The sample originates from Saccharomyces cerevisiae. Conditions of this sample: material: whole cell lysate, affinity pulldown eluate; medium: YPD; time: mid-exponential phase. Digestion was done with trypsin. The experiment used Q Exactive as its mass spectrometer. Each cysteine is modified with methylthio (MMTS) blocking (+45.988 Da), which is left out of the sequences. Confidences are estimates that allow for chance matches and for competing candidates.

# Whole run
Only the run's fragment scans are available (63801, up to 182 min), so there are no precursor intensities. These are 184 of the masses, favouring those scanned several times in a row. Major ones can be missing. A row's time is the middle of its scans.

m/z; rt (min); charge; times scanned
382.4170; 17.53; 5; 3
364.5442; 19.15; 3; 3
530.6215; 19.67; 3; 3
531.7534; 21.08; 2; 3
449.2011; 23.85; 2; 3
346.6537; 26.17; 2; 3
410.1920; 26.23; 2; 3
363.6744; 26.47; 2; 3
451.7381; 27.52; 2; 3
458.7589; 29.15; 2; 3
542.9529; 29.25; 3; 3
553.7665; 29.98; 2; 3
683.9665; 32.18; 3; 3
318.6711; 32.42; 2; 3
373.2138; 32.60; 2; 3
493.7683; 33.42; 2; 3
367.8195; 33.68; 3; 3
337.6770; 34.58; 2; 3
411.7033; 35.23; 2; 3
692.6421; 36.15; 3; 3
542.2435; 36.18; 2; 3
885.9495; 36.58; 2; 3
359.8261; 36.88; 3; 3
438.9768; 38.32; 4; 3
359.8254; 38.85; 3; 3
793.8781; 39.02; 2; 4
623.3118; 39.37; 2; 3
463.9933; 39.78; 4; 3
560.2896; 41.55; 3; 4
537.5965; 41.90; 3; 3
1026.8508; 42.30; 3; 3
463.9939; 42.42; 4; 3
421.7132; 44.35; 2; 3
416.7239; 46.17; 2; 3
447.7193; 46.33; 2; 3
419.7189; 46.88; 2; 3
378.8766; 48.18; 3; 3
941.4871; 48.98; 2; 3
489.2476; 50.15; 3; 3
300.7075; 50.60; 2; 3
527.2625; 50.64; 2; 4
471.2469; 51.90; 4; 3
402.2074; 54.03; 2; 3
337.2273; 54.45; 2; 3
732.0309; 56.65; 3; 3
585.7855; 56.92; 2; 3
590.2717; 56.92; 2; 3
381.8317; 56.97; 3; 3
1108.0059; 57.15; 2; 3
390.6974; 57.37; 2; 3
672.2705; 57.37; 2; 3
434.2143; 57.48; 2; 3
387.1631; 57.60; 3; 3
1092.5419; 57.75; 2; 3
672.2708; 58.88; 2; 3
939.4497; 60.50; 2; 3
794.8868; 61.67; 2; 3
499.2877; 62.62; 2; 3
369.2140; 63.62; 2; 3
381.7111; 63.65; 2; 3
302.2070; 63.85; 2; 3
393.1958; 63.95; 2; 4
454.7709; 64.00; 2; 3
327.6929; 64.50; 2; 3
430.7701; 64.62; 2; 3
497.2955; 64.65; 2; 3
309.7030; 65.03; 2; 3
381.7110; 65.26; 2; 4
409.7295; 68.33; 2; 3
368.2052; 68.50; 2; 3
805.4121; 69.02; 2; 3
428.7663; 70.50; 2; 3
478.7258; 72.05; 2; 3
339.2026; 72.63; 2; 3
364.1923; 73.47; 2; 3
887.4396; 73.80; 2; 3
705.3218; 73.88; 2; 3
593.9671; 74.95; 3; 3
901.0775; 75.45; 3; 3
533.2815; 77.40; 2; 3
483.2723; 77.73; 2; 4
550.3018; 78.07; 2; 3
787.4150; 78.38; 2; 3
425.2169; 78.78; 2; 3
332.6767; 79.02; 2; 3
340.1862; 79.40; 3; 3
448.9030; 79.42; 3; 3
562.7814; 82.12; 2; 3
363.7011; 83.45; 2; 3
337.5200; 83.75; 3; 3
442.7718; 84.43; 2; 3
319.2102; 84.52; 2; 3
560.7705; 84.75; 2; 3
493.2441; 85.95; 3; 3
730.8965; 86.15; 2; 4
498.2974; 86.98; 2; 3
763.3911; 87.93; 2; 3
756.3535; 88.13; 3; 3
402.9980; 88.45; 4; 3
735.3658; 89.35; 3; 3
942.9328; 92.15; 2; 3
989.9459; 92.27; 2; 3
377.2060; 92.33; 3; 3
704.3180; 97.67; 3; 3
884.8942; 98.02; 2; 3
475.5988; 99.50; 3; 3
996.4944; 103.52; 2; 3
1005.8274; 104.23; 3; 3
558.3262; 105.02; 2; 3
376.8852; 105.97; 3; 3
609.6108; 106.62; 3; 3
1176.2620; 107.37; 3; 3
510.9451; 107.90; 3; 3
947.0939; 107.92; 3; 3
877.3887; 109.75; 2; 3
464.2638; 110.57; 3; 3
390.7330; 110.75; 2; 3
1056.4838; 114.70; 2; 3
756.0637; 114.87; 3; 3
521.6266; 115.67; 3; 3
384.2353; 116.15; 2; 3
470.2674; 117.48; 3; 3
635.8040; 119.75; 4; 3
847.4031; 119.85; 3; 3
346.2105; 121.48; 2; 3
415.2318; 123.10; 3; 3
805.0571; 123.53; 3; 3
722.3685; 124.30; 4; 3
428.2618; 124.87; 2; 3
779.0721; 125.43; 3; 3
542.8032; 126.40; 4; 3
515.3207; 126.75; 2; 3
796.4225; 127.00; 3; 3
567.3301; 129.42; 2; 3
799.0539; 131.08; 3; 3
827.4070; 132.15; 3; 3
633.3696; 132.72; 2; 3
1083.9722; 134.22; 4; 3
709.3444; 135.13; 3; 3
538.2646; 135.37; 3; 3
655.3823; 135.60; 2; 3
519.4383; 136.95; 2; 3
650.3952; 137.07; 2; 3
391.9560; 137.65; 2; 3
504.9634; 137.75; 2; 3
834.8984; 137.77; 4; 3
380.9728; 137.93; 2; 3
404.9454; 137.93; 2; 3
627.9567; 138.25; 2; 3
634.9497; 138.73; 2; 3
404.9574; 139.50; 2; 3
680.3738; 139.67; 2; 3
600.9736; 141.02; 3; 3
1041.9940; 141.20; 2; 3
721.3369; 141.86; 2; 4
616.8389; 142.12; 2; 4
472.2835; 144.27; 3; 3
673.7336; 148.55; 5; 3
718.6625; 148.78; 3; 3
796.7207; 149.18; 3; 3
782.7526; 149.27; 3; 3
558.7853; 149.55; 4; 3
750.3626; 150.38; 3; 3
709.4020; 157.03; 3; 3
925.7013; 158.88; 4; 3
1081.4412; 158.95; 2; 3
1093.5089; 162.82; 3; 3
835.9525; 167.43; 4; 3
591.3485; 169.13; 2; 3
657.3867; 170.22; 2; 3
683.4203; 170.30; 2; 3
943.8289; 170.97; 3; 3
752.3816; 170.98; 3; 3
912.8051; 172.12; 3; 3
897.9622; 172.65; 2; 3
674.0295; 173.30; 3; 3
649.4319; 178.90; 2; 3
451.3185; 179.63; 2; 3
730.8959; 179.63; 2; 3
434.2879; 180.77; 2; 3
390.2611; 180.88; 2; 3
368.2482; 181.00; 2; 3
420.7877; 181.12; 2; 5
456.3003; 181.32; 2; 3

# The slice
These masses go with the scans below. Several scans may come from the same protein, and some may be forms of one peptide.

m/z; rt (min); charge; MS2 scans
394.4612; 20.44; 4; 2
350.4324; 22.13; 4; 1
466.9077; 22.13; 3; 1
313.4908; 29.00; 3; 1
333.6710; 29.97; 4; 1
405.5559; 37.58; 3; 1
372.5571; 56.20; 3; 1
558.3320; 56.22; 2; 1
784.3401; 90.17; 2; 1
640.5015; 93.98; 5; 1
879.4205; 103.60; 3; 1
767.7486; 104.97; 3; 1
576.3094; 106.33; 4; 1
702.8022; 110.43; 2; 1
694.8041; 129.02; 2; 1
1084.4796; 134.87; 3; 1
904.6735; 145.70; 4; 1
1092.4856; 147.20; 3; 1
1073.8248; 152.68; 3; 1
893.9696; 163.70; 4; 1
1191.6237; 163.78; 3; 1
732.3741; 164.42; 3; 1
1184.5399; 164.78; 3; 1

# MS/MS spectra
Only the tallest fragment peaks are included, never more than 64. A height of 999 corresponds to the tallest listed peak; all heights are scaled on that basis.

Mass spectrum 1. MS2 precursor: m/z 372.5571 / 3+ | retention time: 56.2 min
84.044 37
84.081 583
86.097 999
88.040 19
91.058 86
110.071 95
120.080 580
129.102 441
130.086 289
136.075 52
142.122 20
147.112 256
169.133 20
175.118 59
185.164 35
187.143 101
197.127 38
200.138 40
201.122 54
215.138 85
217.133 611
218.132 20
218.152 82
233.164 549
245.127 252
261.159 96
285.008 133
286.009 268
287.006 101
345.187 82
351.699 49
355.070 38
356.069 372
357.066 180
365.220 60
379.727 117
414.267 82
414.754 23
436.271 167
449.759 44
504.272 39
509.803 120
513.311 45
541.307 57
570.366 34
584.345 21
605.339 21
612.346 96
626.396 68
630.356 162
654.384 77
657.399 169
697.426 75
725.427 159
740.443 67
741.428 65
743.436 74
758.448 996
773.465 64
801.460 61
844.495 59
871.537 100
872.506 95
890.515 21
Sequence: PFITSRPVAK
Confidence in the match: 99%
Source protein: Protein ECM21 (ECM21, P38167)
Identified fragments: y1 +K = 147.112 | y4 +PVA = 414.267 | y5 +R = 570.366 | y6 +S = 657.399 | y7 +T = 758.448 | y7^2 = 379.727 | y8 +I = 871.537 | y8^2 = 436.271 | y9^2 +F = 509.803 | b2 +PF = 245.127 | b6^2 = 351.699 | b8^2 +PV = 449.759 | y1-18 = 129.102 | y1-17 = 130.086 | y2-18 = 200.138 | y2-17 = 201.122 | y7-18 = 740.443 | y7-17 = 741.428 | a2 = 217.133 | internal-PV-28 = 169.133 | internal-IT-28 = 187.143 | internal-PV = 197.127 | internal-IT = 215.138 | internal-FI-28 = 233.164 | internal-FI = 261.159 | internal-TSR = 345.187 | imm. K-17 = 84.081 | imm. L/I = 86.097 | imm. F = 120.080

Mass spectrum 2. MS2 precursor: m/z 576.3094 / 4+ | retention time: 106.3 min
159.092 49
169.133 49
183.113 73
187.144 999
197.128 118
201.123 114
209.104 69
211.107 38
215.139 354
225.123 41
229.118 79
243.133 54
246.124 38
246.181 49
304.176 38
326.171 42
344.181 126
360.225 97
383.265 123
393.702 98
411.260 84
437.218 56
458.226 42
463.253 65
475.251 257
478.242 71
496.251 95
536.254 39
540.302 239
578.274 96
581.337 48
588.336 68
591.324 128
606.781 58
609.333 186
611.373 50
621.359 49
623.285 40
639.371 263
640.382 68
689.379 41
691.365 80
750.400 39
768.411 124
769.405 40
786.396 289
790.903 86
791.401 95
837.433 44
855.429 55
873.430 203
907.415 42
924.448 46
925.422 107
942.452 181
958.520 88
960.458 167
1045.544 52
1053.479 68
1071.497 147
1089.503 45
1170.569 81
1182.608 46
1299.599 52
Sequence: HALSSLLGGANVHSPAVLN(+0.98)NTTK
Confidence in the match: 80%
Other possibilities: HALSSLLGGANVHSPAVLNN(+0.98)TTK [5%]
Same sequence; the site is what is uncertain.
Source protein: Protein ECM21 (ECM21, P38167)
Identified fragments (best match): y4 = 463.253 | y5 +N(+0.98) = 578.274 | y6 +L = 691.365 | y9 +PAV = 958.520 | y10 +S = 1045.544 | y11 +H = 1182.608 | y16^2 = 790.903 | b2 +HA = 209.104 | b5 +LSS = 496.251 | b6 +L = 609.333 | b3-18 = 304.176 | b5-18 = 478.242 | b6-18 = 591.324 | a6 = 581.337 | y16^2 M+1 = 791.401

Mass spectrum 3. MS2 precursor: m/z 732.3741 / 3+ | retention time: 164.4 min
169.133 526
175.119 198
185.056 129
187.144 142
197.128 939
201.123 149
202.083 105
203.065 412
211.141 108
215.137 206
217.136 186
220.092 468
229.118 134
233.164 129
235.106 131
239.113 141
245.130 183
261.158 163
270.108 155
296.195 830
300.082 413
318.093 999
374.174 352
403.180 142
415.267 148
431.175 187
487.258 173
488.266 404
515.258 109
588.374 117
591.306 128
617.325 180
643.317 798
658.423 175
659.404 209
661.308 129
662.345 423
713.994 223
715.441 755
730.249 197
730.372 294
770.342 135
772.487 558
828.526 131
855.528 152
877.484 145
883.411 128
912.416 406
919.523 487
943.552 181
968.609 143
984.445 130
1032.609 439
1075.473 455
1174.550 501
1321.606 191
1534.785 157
Sequence: THLYQPGDYVFLVPVVFSN
Confidence in the match: 99%
Source protein: Protein ECM21 (ECM21, P38167)
Identified fragments: y2 +SN = 220.092 | y6 = 662.345 | b2 +TH = 239.113 | b4 +LY = 515.258 | b5 +Q = 643.317 | b8 +PGD = 912.416 | b9 +Y = 1075.473 | b10 +V = 1174.550 | b11 +F = 1321.606 | b11^2 = 661.308 | y2-18 = 202.083 | y2-17 = 203.065 | y14-18 = 1534.785 | internal-PGD = 270.108 | internal-VPV = 296.195

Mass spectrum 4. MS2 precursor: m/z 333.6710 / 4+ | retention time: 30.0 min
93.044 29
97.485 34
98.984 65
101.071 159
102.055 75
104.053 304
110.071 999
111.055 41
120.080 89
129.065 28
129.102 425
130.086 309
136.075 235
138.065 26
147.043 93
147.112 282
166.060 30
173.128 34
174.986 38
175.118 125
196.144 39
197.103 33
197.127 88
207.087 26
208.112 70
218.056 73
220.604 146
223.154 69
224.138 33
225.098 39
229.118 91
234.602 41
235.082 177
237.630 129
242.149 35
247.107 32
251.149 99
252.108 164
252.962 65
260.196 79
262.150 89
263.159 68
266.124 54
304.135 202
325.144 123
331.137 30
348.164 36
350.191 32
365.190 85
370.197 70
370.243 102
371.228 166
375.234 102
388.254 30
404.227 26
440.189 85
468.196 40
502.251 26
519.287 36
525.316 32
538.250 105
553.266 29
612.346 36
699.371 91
Sequence: NHLHMSSHQLK
Confidence in the match: 99%
Source protein: Protein ECM21 (ECM21, P38167)
Identified fragments: y1 +K = 147.112 | y2 +L = 260.196 | y3 +Q = 388.254 | y4 +H = 525.316 | y4^2 = 263.159 | y5 +S = 612.346 | y6 +S = 699.371 | y6^2 = 350.191 | b2 +NH = 252.108 | b3 +L = 365.190 | b4 +H = 502.251 | y1-18 = 129.102 | y1-17 = 130.086 | y3-18 = 370.243 | y3-17 = 371.228 | b2-17 = 235.082 | b3-17 = 348.164 | internal-SH-28 = 197.103 | internal-SH-18 = 207.087 | internal-HL-28 = 223.154 | internal-SH = 225.098 | internal-QL = 242.149 | internal-HL = 251.149 | internal-HQ = 266.124 | internal-SSHQ = 440.189 | imm. Q = 101.071 | imm. M = 104.053 | imm. H = 110.071

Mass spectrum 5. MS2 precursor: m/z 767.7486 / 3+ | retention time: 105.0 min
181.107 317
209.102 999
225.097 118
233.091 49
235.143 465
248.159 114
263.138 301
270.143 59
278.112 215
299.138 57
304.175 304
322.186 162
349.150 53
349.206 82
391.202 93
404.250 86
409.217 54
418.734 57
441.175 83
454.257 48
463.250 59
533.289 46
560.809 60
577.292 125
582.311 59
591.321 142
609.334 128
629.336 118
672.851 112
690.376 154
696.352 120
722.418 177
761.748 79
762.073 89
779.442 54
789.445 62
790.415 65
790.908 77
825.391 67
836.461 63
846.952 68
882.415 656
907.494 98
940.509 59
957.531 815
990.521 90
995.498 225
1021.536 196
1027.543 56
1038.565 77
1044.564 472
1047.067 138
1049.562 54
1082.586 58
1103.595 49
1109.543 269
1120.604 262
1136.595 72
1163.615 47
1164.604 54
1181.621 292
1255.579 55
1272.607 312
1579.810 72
Sequence: HALSSLLGGANVHSPAVLNNTTK
Confidence in the match: 99%
Source protein: Protein ECM21 (ECM21, P38167)
Identified fragments: y2 +TK = 248.159 | y3 +T = 349.206 | y4 +N = 463.250 | y5 +N = 577.292 | y6 +L = 690.376 | y7 +V = 789.445 | y9 +PA = 957.531 | y10 +S = 1044.564 | y11 +H = 1181.621 | y11^2 = 591.321 | y16 = 1579.810 | y16^2 = 790.415 | y17^2 +L = 846.952 | y20^2 +SSL = 990.521 | y21^2 +L = 1047.067 | y22^2 +A = 1082.586 | b2 +HA = 209.102 | b3 +L = 322.186 | b4 +S = 409.217 | b6 +SL = 609.334 | b7 +L = 722.418 | b8 +G = 779.442 | b9 +G = 836.461 | b9^2 = 418.734 | b10 +A = 907.494 | b10^2 = 454.257 | b11 +N = 1021.536 | b12 +V = 1120.604 | b12^2 = 560.809 | b13^2 +H = 629.336 | b14^2 +S = 672.851 | b21^2 = 1027.543 | y9-17 = 940.509 | y11-18 = 1163.615 | y11-17 = 1164.604 | y11-18^2 = 582.311 | y21-17^2 = 1038.565 | b3-18 = 304.175 | b4-18 = 391.202 | a2 = 181.107 | parent-18^3 = 761.748 | parent-17^3 = 762.073 | internal-HS = 225.097

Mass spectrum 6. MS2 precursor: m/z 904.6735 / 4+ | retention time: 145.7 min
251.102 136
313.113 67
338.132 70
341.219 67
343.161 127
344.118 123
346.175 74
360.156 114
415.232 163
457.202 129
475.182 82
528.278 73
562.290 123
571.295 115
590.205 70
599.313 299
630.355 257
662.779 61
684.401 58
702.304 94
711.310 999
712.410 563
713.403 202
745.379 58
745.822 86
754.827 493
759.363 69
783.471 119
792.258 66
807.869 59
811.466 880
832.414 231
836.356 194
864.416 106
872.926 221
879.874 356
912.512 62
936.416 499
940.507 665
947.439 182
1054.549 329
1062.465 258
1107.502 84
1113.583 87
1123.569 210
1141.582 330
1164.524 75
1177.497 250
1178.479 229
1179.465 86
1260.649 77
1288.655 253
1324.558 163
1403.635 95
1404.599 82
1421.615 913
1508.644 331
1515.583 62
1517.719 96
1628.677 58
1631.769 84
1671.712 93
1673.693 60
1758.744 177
Sequence: ALREEIVENSFNDNLLSYSPFDDDSDSKGNPK
Confidence in the match: 99%
Source protein: Protein ECM21 (ECM21, P38167)
Identified fragments: y4 = 415.232 | y6 +SK = 630.355 | y7 +D = 745.379 | y8 +S = 832.414 | y9 +D = 947.439 | y10 +D = 1062.465 | y11 +D = 1177.497 | y12 +F = 1324.558 | y12^2 = 662.779 | y13 +P = 1421.615 | y13^2 = 711.310 | y14 +S = 1508.644 | y14^2 = 754.827 | y15 +Y = 1671.712 | y15^2 = 836.356 | y16 +S = 1758.744 | y16^2 = 879.874 | y17^2 +L = 936.416 | y20^2 +DNL = 1107.502 | y21^2 +N = 1164.524 | b5 = 599.313 | b7 +IV = 811.466 | b8 +E = 940.507 | b9 +N = 1054.549 | b10 +S = 1141.582 | b10^2 = 571.295 | b11 +F = 1288.655 | b13 +ND = 1517.719 | b13^2 = 759.363 | b14 +N = 1631.769 | b15^2 +L = 872.926 | y13-17 = 1404.599 | y13-18^2 = 702.304 | y14-18^2 = 745.822 | b10-18 = 1123.569 | b10-18^2 = 562.290 | b14-17^2 = 807.869 | b15-17^2 = 864.416 | a7 = 783.471 | a8 = 912.512 | a10 = 1113.583 | a11 = 1260.649 | internal-SY = 251.102 | internal-SYS = 338.132 | internal-NLL = 341.219 | internal-VEN = 343.161 | internal-NDN = 344.118 | internal-PFD = 360.156 | internal-NDNL = 457.202 | internal-PFDD = 475.182 | internal-LREE = 528.278 | internal-PFDDD = 590.205

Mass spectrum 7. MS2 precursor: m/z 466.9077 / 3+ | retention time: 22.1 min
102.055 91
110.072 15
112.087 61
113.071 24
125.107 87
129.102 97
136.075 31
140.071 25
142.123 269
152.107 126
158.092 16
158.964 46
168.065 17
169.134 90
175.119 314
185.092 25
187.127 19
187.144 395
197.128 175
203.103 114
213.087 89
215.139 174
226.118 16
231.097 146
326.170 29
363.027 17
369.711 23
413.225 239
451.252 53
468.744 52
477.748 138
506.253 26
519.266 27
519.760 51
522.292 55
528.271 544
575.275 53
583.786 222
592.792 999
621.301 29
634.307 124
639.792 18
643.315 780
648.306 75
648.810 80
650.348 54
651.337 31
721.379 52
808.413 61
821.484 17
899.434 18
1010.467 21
Sequence: LTETESAQAHRR
Confidence in the match: 99%
Source protein: Protein ECM21 (ECM21, P38167)
Identified fragments: y1 +R = 175.119 | y6^2 = 369.711 | y7^2 +S = 413.225 | y8^2 +E = 477.748 | y9^2 +T = 528.271 | y10^2 +E = 592.792 | y11^2 +T = 643.315 | b2 +LT = 215.139 | y1-17 = 158.092 | y3-17 = 451.252 | y4-17 = 522.292 | y5-17 = 650.348 | y6-17 = 721.379 | y7-17 = 808.413 | y8-18^2 = 468.744 | y9-18^2 = 519.266 | y9-17^2 = 519.760 | y10-18^2 = 583.786 | y11-18^2 = 634.307 | b2-18 = 197.128 | b3-18 = 326.170 | a2 = 187.144 | internal-TE-28 = 203.103 | internal-TE-18 = 213.087 | internal-TE = 231.097 | imm. E = 102.055 | imm. H = 110.072 | imm. R-17 = 112.087

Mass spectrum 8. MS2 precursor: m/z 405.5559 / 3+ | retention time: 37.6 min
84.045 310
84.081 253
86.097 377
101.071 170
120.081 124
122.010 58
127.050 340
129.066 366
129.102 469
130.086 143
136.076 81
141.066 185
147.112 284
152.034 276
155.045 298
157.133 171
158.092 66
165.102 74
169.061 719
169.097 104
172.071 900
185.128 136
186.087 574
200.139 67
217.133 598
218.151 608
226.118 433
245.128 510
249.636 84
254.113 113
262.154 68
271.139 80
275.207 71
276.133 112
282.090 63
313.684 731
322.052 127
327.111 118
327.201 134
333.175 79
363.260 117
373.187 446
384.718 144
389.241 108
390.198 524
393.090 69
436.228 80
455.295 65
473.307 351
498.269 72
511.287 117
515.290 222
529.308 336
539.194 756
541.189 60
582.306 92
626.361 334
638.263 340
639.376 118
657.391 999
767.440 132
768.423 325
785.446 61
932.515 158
Sequence: GQPFQPSPTKK
Confidence in the match: 99%
Source protein: Protein ECM21 (ECM21, P38167)
Identified fragments: y1 +K = 147.112 | y2 +K = 275.207 | y4 +PT = 473.307 | y6 +PS = 657.391 | y7 +Q = 785.446 | y8 +F = 932.515 | y9^2 +P = 515.290 | b2 +GQ = 186.087 | y1-18 = 129.102 | y1-17 = 130.086 | y4-18 = 455.295 | y6-18 = 639.376 | y7-18 = 767.440 | y7-17 = 768.423 | y7-17^2 = 384.718 | b2-17 = 169.061 | a2 = 158.092 | internal-PTK = 327.201 | internal-QPF = 373.187 | internal-PSPTK = 511.287 | imm. Q-17 = 84.045 | imm. K-17 = 84.081 | imm. Q = 101.071 | imm. F = 120.081
Looks chimeric with: GNVCGDAK/2 at m/z 405.17, with b2 = 172.071 | y2 = 218.151 | b3 = 271.139 | y3 = 333.175 | y4 = 390.198 | y5 = 539.194 | y6 = 638.263

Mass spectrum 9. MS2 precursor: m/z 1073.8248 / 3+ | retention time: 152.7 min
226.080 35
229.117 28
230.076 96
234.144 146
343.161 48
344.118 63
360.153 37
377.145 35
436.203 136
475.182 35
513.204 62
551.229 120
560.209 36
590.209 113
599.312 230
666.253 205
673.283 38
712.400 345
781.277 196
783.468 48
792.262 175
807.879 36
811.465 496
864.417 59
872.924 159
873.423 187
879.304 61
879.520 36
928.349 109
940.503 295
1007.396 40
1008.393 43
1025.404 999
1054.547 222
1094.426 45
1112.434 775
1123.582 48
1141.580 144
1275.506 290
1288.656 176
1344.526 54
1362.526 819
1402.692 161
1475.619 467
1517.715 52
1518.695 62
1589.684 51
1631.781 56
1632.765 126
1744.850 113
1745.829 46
Against scan 6, the neutral mass is about 396.21 Da lighter. The peaks in common include scan 6's b5, b7, b8, b9, b10, b11, b13 and b15^2. Shifted by that mass: that scan's y6 to 234.144 (y2 here), y8 to 436.203 (y4 here), y9 to 551.229 (y5 here), y10 to 666.253 (y6 here), y11 to 781.277 (y7 here).
Sequence: ALREEIVENSFNDNLLSYSPFDDDSDSK
Confidence in the match: 99%
Source protein: Protein ECM21 (ECM21, P38167)
Identified fragments: y2 +SK = 234.144 | y4 +SD = 436.203 | y5 +D = 551.229 | y6 +D = 666.253 | y7 +D = 781.277 | y8 +F = 928.349 | y9 +P = 1025.404 | y9^2 = 513.204 | y10 +S = 1112.434 | y11 +Y = 1275.506 | y12 +S = 1362.526 | y13 +L = 1475.619 | b5 = 599.312 | b6 +I = 712.400 | b7 +V = 811.465 | b8 +E = 940.503 | b9 +N = 1054.547 | b10 +S = 1141.580 | b11 +F = 1288.656 | b12 +N = 1402.692 | b13 +D = 1517.715 | b15 +NL = 1744.850 | b15^2 = 872.924 | y9-18 = 1007.396 | y10-18 = 1094.426 | y12-18 = 1344.526 | b10-18 = 1123.582 | b14-17^2 = 807.879 | b15-17^2 = 864.417 | a7 = 783.468 | internal-VE = 229.117 | internal-ND = 230.076 | internal-VEN = 343.161 | internal-NDN = 344.118 | internal-PFD = 360.153 | internal-FND = 377.145 | internal-PFDD = 475.182 | internal-PFDDD = 590.209 | b15^2 M+1 = 873.423 | y9-18 M+1 = 1008.393

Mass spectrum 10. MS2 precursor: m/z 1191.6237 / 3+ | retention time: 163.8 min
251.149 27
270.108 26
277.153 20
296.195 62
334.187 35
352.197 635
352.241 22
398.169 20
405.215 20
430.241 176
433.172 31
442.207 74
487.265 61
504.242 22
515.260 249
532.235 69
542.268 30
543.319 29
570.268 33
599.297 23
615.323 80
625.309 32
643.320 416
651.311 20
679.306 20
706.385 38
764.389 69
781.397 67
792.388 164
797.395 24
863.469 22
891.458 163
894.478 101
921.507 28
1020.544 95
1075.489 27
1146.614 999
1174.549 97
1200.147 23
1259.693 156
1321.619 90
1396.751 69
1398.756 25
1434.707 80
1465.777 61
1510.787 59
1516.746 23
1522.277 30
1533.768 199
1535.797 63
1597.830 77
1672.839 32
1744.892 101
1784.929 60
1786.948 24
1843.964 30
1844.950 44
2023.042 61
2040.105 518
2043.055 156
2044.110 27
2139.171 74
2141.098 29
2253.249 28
Against scan 3, this peptide measures about 1377.75 Da heavier. The peaks in common include scan 3's b4, b5, b9, b10 and b11. Shifted by that mass: that scan's y2 to 1597.830 (y14 here), y6 to 2040.105 (y18 here).
Sequence: THLYQPGDYVFLVPVVFSNHIPETIYLPSAR
Confidence in the match: 99%
Source protein: Protein ECM21 (ECM21, P38167)
Identified fragments: y4 = 430.241 | y5 +L = 543.319 | y6 +Y = 706.385 | y10 = 1146.614 | y11 +I = 1259.693 | y12 +H = 1396.751 | y13 +N = 1510.787 | y14 +S = 1597.830 | y15 +F = 1744.892 | y16 +V = 1843.964 | y18 +PV = 2040.105 | y18^2 = 1020.544 | y19 +V = 2139.171 | y21^2 +FL = 1200.147 | y26^2 = 1465.777 | b3 +THL = 352.197 | b4 +Y = 515.260 | b5 +Q = 643.320 | b7 +PG = 797.395 | b9 +DY = 1075.489 | b10 +V = 1174.549 | b11 +F = 1321.619 | b12 +L = 1434.707 | b13 +V = 1533.768 | y18-17 = 2023.042 | b3-18 = 334.187 | b5-18 = 625.309 | b13-17 = 1516.746 | a4 = 487.265 | a5 = 615.323 | internal-HL = 251.149 | internal-PGD = 270.108 | internal-LY = 277.153 | internal-VPV = 296.195 | internal-QPGD = 398.169 | internal-LYQ = 405.215 | internal-PGDY = 433.172 | internal-HLYQ = 542.268 | internal-PGDYVF = 679.306

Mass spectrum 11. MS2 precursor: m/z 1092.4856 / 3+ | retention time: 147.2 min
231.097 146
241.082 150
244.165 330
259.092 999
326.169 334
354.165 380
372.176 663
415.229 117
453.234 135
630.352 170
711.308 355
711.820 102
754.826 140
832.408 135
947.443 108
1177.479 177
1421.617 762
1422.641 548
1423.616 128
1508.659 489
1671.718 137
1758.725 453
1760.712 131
Against scan 6, the neutral mass is about 340.23 Da lighter. Shared peaks include that scan's y8, y9, y13, y13^2, y14, y14^2, y15 and y16. Moved by the same mass: scan 6's b13 to 1177.479 (b10 here).
Sequence: EEIVENSFNDNLLSYSPFDDDSDSKGNPK
Confidence in the match: 90%
Source protein: Protein ECM21 (ECM21, P38167)
Identified fragments: y2 +PK = 244.165 | y4 +GN = 415.229 | y6 +SK = 630.352 | y8 +SD = 832.408 | y9 +D = 947.443 | y13 = 1421.617 | y13^2 = 711.308 | y14 +S = 1508.659 | y14^2 = 754.826 | y15 +Y = 1671.718 | y16 +S = 1758.725 | b2 +EE = 259.092 | b3 +I = 372.176 | b10 = 1177.479 | b2-18 = 241.082 | b3-18 = 354.165 | b4-18 = 453.234 | a2 = 231.097

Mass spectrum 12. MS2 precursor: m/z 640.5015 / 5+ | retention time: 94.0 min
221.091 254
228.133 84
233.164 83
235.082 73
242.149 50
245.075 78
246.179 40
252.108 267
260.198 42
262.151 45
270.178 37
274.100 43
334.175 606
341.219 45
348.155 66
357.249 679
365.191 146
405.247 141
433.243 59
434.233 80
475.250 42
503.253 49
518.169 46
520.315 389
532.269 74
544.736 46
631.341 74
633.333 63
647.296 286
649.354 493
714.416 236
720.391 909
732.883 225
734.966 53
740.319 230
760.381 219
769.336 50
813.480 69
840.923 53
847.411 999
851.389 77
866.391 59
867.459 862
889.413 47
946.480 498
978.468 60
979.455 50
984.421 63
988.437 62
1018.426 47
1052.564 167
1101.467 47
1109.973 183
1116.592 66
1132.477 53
Against scan 4, the neutral mass is about 1866.82 Da heavier. Recurring here: scan 4's b2, b3 and y2.
Sequence: NHLHM(+15.99)SSHQLKNEESGEEDIFAEYPIK
Confidence in the match: 90%
Source protein: Protein ECM21 (ECM21, P38167)
Identified fragments: y2 +IK = 260.198 | y3 +P = 357.249 | y4 +Y = 520.315 | y5 +E = 649.354 | y6 +A = 720.391 | y7 +F = 867.459 | y7^2 = 434.233 | b2 +NH = 252.108 | b3 +L = 365.191 | b9^2 = 544.736 | b14^2 = 851.389 | b19^2 = 1109.973 | b19^3 = 740.319 | y5-18 = 631.341 | b2-17 = 235.082 | b19-17^2 = 1101.467 | internal-QL = 242.149 | internal-ED = 245.075 | internal-FAE = 348.155 | internal-EYPI = 503.253

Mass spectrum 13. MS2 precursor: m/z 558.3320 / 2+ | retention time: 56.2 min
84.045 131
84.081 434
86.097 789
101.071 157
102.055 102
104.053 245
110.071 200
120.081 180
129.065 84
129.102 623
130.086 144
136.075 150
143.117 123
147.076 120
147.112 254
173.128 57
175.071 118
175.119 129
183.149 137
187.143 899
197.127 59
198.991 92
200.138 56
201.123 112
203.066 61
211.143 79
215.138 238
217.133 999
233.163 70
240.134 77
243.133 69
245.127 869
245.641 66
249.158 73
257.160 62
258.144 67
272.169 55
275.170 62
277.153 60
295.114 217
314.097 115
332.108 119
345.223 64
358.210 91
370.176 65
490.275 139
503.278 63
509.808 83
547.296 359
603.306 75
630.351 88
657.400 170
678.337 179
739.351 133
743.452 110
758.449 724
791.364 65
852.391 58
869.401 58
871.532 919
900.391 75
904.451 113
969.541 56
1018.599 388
The same neutral mass as scan 1, in a different charge state and at about the same time. Recurring here: that scan's b2, y1, y6, y7, y8 and y9^2.
Sequence: PFITSRPVAK
Confidence in the match: 99%
Source protein: Protein ECM21 (ECM21, P38167)
Identified fragments: y1 +K = 147.112 | y6 = 657.400 | y7 +T = 758.449 | y8 +I = 871.532 | y9 +F = 1018.599 | y9^2 = 509.808 | b2 +PF = 245.127 | b3 +I = 358.210 | b9 = 969.541 | y1-18 = 129.102 | y1-17 = 130.086 | y2-18 = 200.138 | y2-17 = 201.123 | a2 = 217.133 | internal-IT-28 = 187.143 | internal-PV = 197.127 | internal-IT = 215.138 | imm. K-17 = 84.081 | imm. L/I = 86.097 | imm. F = 120.081

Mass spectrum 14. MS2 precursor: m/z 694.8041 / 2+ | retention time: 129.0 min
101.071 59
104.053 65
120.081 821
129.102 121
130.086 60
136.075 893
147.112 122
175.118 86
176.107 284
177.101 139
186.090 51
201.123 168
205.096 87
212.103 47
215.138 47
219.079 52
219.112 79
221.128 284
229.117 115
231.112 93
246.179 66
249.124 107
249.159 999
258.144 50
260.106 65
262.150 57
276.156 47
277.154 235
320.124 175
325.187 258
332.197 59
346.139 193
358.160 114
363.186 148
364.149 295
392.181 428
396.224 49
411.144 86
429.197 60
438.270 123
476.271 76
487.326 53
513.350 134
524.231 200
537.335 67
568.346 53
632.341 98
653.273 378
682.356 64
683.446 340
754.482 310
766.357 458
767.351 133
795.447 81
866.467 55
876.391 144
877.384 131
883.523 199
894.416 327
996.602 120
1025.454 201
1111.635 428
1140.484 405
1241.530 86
Sequence: FTDMQLELCSR
Confidence in the match: 99%
Source protein: Protein ECM21 (ECM21, P38167)
Identified fragments: y1 +R = 175.118 | y2 +S = 262.150 | y3 +C = 411.144 | y4 +L = 524.231 | y5 +E = 653.273 | y6 +L = 766.357 | y7 +Q = 894.416 | y8 +M = 1025.454 | y9 +D = 1140.484 | y10 +T = 1241.530 | b2 +FT = 249.124 | b3 +D = 364.149 | y7-17 = 877.384 | b2-18 = 231.112 | b3-18 = 346.139 | a2 = 221.128 | imm. Q = 101.071 | imm. M = 104.053 | imm. F = 120.081

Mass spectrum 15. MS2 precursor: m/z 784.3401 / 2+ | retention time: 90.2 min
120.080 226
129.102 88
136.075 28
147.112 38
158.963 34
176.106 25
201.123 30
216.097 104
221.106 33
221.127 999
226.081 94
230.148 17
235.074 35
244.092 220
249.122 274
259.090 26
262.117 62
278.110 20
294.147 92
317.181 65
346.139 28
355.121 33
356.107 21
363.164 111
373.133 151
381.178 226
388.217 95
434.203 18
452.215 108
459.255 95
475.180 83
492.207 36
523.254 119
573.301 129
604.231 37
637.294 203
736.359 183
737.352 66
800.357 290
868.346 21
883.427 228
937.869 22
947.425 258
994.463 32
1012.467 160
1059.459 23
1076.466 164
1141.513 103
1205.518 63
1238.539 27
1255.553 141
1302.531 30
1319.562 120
Sequence: TFNEEFYNAASM(+15.99)K
Confidence in the match: 99%
Source protein: Protein ECM21 (ECM21, P38167)
Identified fragments: y1 +K = 147.112 | y2 +M(+15.99) = 294.147 | y3 +S = 381.178 | y4 +A = 452.215 | y5 +A = 523.254 | y6 +N = 637.294 | y7 +Y = 800.357 | y8 +F = 947.425 | y9 +E = 1076.466 | y10 +E = 1205.518 | y11 +N = 1319.562 | b2 +TF = 249.122 | b3 +N = 363.164 | b4 +E = 492.207 | y1-18 = 129.102 | y2-64 = 230.148 | y3-64 = 317.181 | y4-64 = 388.217 | y4-18 = 434.203 | y5-64 = 459.255 | y7-64 = 736.359 | y8-64 = 883.427 | y9-64 = 1012.467 | y10-64 = 1141.513 | y11-64 = 1255.553 | y11-17 = 1302.531 | b3-17 = 346.139 | b4-17 = 475.180 | a2 = 221.127 | internal-NE-28 = 216.097 | internal-NE-18 = 226.081 | internal-SM(+15.99) = 235.074 | internal-NE = 244.092 | internal-EE = 259.090 | internal-FN = 262.117 | internal-YN = 278.110 | internal-NEE-18 = 355.121 | internal-NEE = 373.133 | imm. F = 120.080 | imm. Y = 136.075

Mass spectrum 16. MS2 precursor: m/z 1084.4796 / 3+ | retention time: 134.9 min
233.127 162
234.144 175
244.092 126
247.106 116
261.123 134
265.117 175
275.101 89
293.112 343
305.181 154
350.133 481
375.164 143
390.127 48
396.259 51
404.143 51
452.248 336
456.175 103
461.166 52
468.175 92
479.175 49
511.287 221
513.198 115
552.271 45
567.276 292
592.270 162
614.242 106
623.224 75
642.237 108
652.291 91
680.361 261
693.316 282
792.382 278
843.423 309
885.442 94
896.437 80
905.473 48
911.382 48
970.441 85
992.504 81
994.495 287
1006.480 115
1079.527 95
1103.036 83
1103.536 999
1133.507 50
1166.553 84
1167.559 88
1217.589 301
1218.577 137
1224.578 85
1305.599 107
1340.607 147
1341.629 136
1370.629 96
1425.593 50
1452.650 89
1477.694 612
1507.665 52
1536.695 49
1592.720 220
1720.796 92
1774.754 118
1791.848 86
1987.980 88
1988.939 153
Sequence: GYEYEYDQTDPVAKDPYNPYYLDFASK
Confidence in the match: 99%
Source protein: Protein ECM21 (ECM21, P38167)
Identified fragments: y2 +SK = 234.144 | y3 +A = 305.181 | y4 +F = 452.248 | y5 +D = 567.276 | y6 +L = 680.361 | y7 +Y = 843.423 | y8 +Y = 1006.480 | y9 +P = 1103.536 | y9^2 = 552.271 | y10 +N = 1217.589 | y12 +PY = 1477.694 | y13 +D = 1592.720 | y14 +K = 1720.796 | y15 +A = 1791.848 | y15^2 = 896.437 | y17 +PV = 1987.980 | y17^2 = 994.495 | y20^2 +QTD = 1166.553 | y22^2 +YD = 1305.599 | b3 +GYE = 350.133 | b4 +Y = 513.198 | b5 +E = 642.237 | b15 = 1774.754 | y25-17^2 = 1507.665 | a5 = 614.242 | internal-PY-28 = 233.127 | internal-DQ = 244.092 | internal-PY = 261.123 | internal-YE-28 = 265.117 | internal-YE-18 = 275.101 | internal-YE = 293.112 | internal-PYN = 375.164 | internal-PVAK = 396.259 | internal-YEY = 456.175 | internal-PVAKD = 511.287 | internal-PYYLD = 652.291

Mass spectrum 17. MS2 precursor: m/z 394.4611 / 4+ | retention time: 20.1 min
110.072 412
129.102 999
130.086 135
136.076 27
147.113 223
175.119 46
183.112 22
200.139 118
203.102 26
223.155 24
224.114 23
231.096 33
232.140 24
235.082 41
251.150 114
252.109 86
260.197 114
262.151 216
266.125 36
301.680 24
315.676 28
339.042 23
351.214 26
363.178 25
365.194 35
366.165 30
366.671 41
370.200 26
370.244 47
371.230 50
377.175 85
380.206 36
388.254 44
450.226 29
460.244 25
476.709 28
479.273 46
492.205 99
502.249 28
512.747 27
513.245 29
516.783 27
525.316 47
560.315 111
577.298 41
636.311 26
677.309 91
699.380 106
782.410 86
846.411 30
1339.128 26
Compared with scan 4, this peptide measures about 243.16 Da heavier. Recurring here: that scan's y1, y2, y3, y4 and y6.
Sequence: VKNHLHM(+15.99)SSHQLK
Confidence in the match: 99%
Source protein: Protein ECM21 (ECM21, P38167)
Identified fragments: y1 +K = 147.113 | y2 +L = 260.197 | y3 +Q = 388.254 | y4 +H = 525.316 | y6 +SS = 699.380 | y7 +M(+15.99) = 846.411 | b4 = 479.273 | y1-18 = 129.102 | y1-17 = 130.086 | y3-18 = 370.244 | y3-17 = 371.230 | y7-64 = 782.410 | internal-NHL = 365.194 | internal-KNH = 380.206 | internal-NHLH = 502.249 | imm. H = 110.072

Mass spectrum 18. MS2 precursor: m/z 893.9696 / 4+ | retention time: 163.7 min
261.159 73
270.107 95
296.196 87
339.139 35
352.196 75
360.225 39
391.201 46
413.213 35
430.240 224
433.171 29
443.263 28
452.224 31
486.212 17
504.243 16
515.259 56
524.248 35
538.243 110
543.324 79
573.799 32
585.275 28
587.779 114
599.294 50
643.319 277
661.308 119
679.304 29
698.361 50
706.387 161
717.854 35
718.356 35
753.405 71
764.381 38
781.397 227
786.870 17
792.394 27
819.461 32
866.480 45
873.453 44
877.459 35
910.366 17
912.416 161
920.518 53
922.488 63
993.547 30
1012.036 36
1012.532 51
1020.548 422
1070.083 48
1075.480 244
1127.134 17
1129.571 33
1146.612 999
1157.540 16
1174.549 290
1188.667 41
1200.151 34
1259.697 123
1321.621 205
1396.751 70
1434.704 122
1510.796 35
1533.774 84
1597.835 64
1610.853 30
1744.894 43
The same neutral mass as scan 10, in a different charge state and at about the same time. Recurring here: scan 10's y10, y11, y12, y13, y14, y15, y18^2 and y21^2.
Sequence: THLYQPGDYVFLVPVVFSNHIPETIYLPSAR
Confidence in the match: 99%
Source protein: Protein ECM21 (ECM21, P38167)
Identified fragments: y4 = 430.240 | y5 +L = 543.324 | y6 +Y = 706.387 | y7 +I = 819.461 | y8 +T = 920.518 | y10 +PE = 1146.612 | y11 +I = 1259.697 | y12 +H = 1396.751 | y13 +N = 1510.796 | y14 +S = 1597.835 | y15 +F = 1744.894 | y16^2 +V = 922.488 | y18^2 +PV = 1020.548 | y19^2 +V = 1070.083 | y21^2 +FL = 1200.151 | b3 +THL = 352.196 | b4 +Y = 515.259 | b5 +Q = 643.319 | b8 +PGD = 912.416 | b9 +Y = 1075.480 | b9^2 = 538.243 | b10 +V = 1174.549 | b10^2 = 587.779 | b11 +F = 1321.621 | b11^2 = 661.308 | b12 +L = 1434.704 | b12^2 = 717.854 | b13 +V = 1533.774 | y4-17 = 413.213 | y18-17^2 = 1012.036 | internal-FL = 261.159 | internal-PGD = 270.107 | internal-VPV = 296.196 | internal-SNH = 339.139 | internal-VFL = 360.225 | internal-PGDY = 433.171 | internal-PVVF = 443.263 | internal-SNHI = 452.224 | internal-FSNH = 486.212 | internal-PGDYVF = 679.304 | b12^2 M+1 = 718.356 | y18-17^2 M+1 = 1012.532

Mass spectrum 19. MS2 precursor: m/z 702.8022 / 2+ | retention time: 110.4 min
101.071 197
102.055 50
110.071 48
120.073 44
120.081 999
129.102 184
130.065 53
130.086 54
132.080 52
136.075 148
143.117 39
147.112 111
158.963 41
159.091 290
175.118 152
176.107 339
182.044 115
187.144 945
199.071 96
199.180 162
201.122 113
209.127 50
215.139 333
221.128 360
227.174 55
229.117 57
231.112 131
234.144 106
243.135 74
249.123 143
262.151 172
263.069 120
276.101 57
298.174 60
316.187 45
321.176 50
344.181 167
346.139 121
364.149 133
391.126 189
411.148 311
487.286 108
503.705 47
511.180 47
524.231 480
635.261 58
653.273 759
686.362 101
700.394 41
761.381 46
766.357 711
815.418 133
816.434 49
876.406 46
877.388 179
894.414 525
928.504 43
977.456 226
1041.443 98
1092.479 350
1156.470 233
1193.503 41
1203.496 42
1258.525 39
Relative to scan 14, the neutral mass is about 16.00 Da heavier. Recurring here: that scan's b3, y1, y2, y3, y4, y5, y6 and y7. Moved by the same mass: scan 14's y8 to 1041.443, y9 to 1156.470.
Sequence: FTDM(+15.99)QLELCSR
Confidence in the match: 99%
Source protein: Protein ECM21 (ECM21, P38167)
Identified fragments: y1 +R = 175.118 | y2 +S = 262.151 | y3 +C = 411.148 | y4 +L = 524.231 | y5 +E = 653.273 | y6 +L = 766.357 | y7 +Q = 894.414 | y8 +M(+15.99) = 1041.443 | y9 +D = 1156.470 | b2 +FT = 249.123 | b3 +D = 364.149 | b4 +M(+15.99) = 511.180 | y5-18 = 635.261 | y7-18 = 876.406 | y7-17 = 877.388 | y8-64 = 977.456 | y9-64 = 1092.479 | b2-18 = 231.112 | b3-18 = 346.139 | a2 = 221.128 | internal-LE-28 = 215.139 | internal-LE = 243.135 | internal-DM(+15.99) = 263.069 | internal-M(+15.99)Q = 276.101 | internal-DM(+15.99)Q = 391.126 | imm. Q = 101.071 | imm. E = 102.055 | imm. F = 120.081

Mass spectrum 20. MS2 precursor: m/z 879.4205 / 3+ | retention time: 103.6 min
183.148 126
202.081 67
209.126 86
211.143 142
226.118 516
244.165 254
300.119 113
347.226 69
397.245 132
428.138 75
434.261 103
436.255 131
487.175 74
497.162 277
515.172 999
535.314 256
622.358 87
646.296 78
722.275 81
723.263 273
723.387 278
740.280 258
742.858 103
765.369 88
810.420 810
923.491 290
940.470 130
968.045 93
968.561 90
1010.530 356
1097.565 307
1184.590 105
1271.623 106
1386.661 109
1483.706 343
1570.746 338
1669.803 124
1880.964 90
Sequence: QDSNSPQPIVSPDSSSSLSSTTSSLK
Confidence in the match: 99%
Source protein: Protein ECM21 (ECM21, P38167)
Identified fragments: y3 +SLK = 347.226 | y4 +S = 434.261 | y5 +T = 535.314 | y7 +ST = 723.387 | y8 +S = 810.420 | y9 +L = 923.491 | y10 +S = 1010.530 | y11 +S = 1097.565 | y12 +S = 1184.590 | y13 +S = 1271.623 | y14 +D = 1386.661 | y15 +P = 1483.706 | y16 +S = 1570.746 | y17 +V = 1669.803 | y19^2 +PI = 940.470 | b4-17 = 428.138 | b5-17 = 515.172 | b7-17 = 740.280 | internal-PI-28 = 183.148 | internal-SN = 202.081 | internal-PI = 211.143 | internal-PQ = 226.118 | internal-SPD = 300.119 | internal-PIVS = 397.245 | internal-PQPI = 436.255

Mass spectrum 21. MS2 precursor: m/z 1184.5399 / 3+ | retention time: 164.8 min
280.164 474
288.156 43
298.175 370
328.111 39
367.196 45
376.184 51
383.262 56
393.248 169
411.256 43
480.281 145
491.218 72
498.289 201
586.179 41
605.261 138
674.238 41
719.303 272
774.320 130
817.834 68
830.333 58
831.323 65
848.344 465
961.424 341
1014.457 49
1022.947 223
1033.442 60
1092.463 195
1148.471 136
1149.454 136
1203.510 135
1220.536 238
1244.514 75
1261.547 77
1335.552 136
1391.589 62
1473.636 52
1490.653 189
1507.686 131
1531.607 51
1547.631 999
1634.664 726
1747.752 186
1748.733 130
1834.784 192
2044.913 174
Sequence: WNLNDENFDLFVPLSISPDDQMIENNSNDR
Confidence in the match: 99%
Source protein: Protein ECM21 (ECM21, P38167)
Identified fragments: y4 = 491.218 | y5 +N = 605.261 | y6 +N = 719.303 | y7 +E = 848.344 | y8 +I = 961.424 | y9 +M = 1092.463 | y10 +Q = 1220.536 | y11 +D = 1335.552 | y13 +PD = 1547.631 | y13^2 = 774.320 | y14 +S = 1634.664 | y14^2 = 817.834 | y15 +I = 1747.752 | y16 +S = 1834.784 | y18 +PL = 2044.913 | y18^2 = 1022.947 | b8 = 1033.442 | b9 +D = 1148.471 | b10 +L = 1261.547 | b12 +FV = 1507.686 | y7-18 = 830.333 | y7-17 = 831.323 | y10-17 = 1203.510 | y18-17^2 = 1014.457 | b10-17 = 1244.514 | b11-17 = 1391.589 | b12-17 = 1490.653 | internal-PLS-18 = 280.164 | internal-SIS = 288.156 | internal-PLS = 298.175 | internal-PDD = 328.111 | internal-FDL = 376.184 | internal-PLSI = 411.256 | internal-PLSIS = 498.289

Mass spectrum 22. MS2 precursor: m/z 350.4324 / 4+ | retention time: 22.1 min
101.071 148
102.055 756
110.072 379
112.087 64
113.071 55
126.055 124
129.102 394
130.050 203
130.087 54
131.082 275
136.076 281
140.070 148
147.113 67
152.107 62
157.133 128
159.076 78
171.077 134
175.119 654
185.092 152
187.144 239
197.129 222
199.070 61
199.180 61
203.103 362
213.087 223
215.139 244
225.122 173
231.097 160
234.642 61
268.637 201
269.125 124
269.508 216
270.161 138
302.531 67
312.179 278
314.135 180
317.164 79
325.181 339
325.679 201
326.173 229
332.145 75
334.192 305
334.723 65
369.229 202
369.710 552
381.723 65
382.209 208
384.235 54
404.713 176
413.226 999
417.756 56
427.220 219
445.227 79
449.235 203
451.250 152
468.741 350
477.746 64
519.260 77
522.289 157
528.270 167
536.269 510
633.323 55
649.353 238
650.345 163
The same neutral mass as scan 7, in a different charge state and at about the same time. Recurring here: that scan's b2, y1, y6^2, y7^2, y8^2 and y9^2.
Sequence: LTETESAQAHRR
Confidence in the match: 99%
Source protein: Protein ECM21 (ECM21, P38167)
Identified fragments: y1 +R = 175.119 | y3^2 +HR = 234.642 | y4^2 +A = 270.161 | y5^2 +Q = 334.192 | y6^2 +A = 369.710 | y7^2 +S = 413.226 | y8^2 +E = 477.746 | y9^2 +T = 528.270 | b2 +LT = 215.139 | b4 +ET = 445.227 | y3-17 = 451.250 | y4-17 = 522.289 | y5-17 = 650.345 | y5-17^2 = 325.679 | y7-17^2 = 404.713 | y8-18^2 = 468.741 | y9-18^2 = 519.260 | b2-18 = 197.129 | b3-18 = 326.173 | b4-18 = 427.220 | a2 = 187.144 | internal-SA-28 = 131.082 | internal-SA = 159.076 | internal-TE-28 = 203.103 | internal-TE-18 = 213.087 | internal-TE = 231.097 | internal-TET-18 = 314.135 | internal-TET = 332.145 | imm. Q = 101.071 | imm. E = 102.055 | imm. H = 110.072 | imm. R-17 = 112.087

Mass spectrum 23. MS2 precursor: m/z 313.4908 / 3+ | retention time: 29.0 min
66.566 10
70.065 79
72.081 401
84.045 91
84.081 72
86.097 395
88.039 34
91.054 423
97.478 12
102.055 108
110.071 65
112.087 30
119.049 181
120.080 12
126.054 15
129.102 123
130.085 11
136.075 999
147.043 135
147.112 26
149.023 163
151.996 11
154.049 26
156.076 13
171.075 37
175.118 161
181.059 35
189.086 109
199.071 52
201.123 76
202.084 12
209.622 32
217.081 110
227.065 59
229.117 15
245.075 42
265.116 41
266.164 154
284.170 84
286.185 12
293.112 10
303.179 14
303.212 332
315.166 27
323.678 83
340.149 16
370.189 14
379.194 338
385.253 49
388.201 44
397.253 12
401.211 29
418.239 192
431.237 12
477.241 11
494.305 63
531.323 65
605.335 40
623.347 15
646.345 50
Sequence: YEDLDKR
Confidence in the match: 99%
Source protein: Protein ECM21 (ECM21, P38167)
Identified fragments: y1 +R = 175.118 | y2 +K = 303.212 | y3 +D = 418.239 | y3^2 = 209.622 | y4 +L = 531.323 | y4^2 = 266.164 | y5 +D = 646.345 | y5^2 = 323.678 | y6^2 +E = 388.201 | b2 +YE = 293.112 | y2-17 = 286.185 | y3-17 = 401.211 | y5-17^2 = 315.166 | y6-18^2 = 379.194 | a2 = 265.116 | internal-DL-28 = 201.123 | internal-ED-28 = 217.081 | internal-ED-18 = 227.065 | internal-DL = 229.117 | internal-ED = 245.075 | imm. E-18 = 84.045 | imm. K-17 = 84.081 | imm. L/I = 86.097 | imm. D = 88.039 | imm. E = 102.055 | imm. R-17 = 112.087 | imm. Y = 136.075

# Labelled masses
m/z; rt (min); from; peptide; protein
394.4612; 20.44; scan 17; VKNHLHM(+15.99)SSHQLK; ECM21
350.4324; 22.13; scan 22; LTETESAQAHRR; ECM21
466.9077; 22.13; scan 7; LTETESAQAHRR; ECM21
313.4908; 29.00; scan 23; YEDLDKR; ECM21
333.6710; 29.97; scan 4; NHLHMSSHQLK; ECM21
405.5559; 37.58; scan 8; GQPFQPSPTKK; ECM21
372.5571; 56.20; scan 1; PFITSRPVAK; ECM21
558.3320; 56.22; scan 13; PFITSRPVAK; ECM21
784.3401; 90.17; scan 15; TFNEEFYNAASM(+15.99)K; ECM21
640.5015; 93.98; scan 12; NHLHM(+15.99)SSHQLKNEESGEEDIFAEYPIK; ECM21
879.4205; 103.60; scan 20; QDSNSPQPIVSPDSSSSLSSTTSSLK; ECM21
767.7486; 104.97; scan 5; HALSSLLGGANVHSPAVLNNTTK; ECM21
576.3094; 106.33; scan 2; HALSSLLGGANVHSPAVLN(+0.98)NTTK (site uncertain); ECM21
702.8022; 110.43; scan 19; FTDM(+15.99)QLELCSR; ECM21
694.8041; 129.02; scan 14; FTDMQLELCSR; ECM21
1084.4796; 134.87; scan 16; GYEYEYDQTDPVAKDPYNPYYLDFASK; ECM21
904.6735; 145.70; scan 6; ALREEIVENSFNDNLLSYSPFDDDSDSKGNPK; ECM21
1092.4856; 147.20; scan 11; EEIVENSFNDNLLSYSPFDDDSDSKGNPK; ECM21
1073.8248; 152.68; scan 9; ALREEIVENSFNDNLLSYSPFDDDSDSK; ECM21
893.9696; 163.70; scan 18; THLYQPGDYVFLVPVVFSNHIPETIYLPSAR; ECM21
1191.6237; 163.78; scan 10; THLYQPGDYVFLVPVVFSNHIPETIYLPSAR; ECM21
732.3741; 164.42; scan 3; THLYQPGDYVFLVPVVFSN; ECM21
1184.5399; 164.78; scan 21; WNLNDENFDLFVPLSISPDDQMIENNSNDR; ECM21

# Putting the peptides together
- Scans 1, 2, 3, 4, 5, 6, 7, 8, 9, 10, 11, 12, 13, 14, 15, 16, 17, 18, 19, 20, 21, 22 and 23: 18 peptides of Protein ECM21 (ECM21, P38167). These scans cover residues 2-11, 27-37, 52-74, 338-348, 362-404, 438-468, 488-525, 534-562, 638-664, 685-716 and 736-742 of its 1117 residues.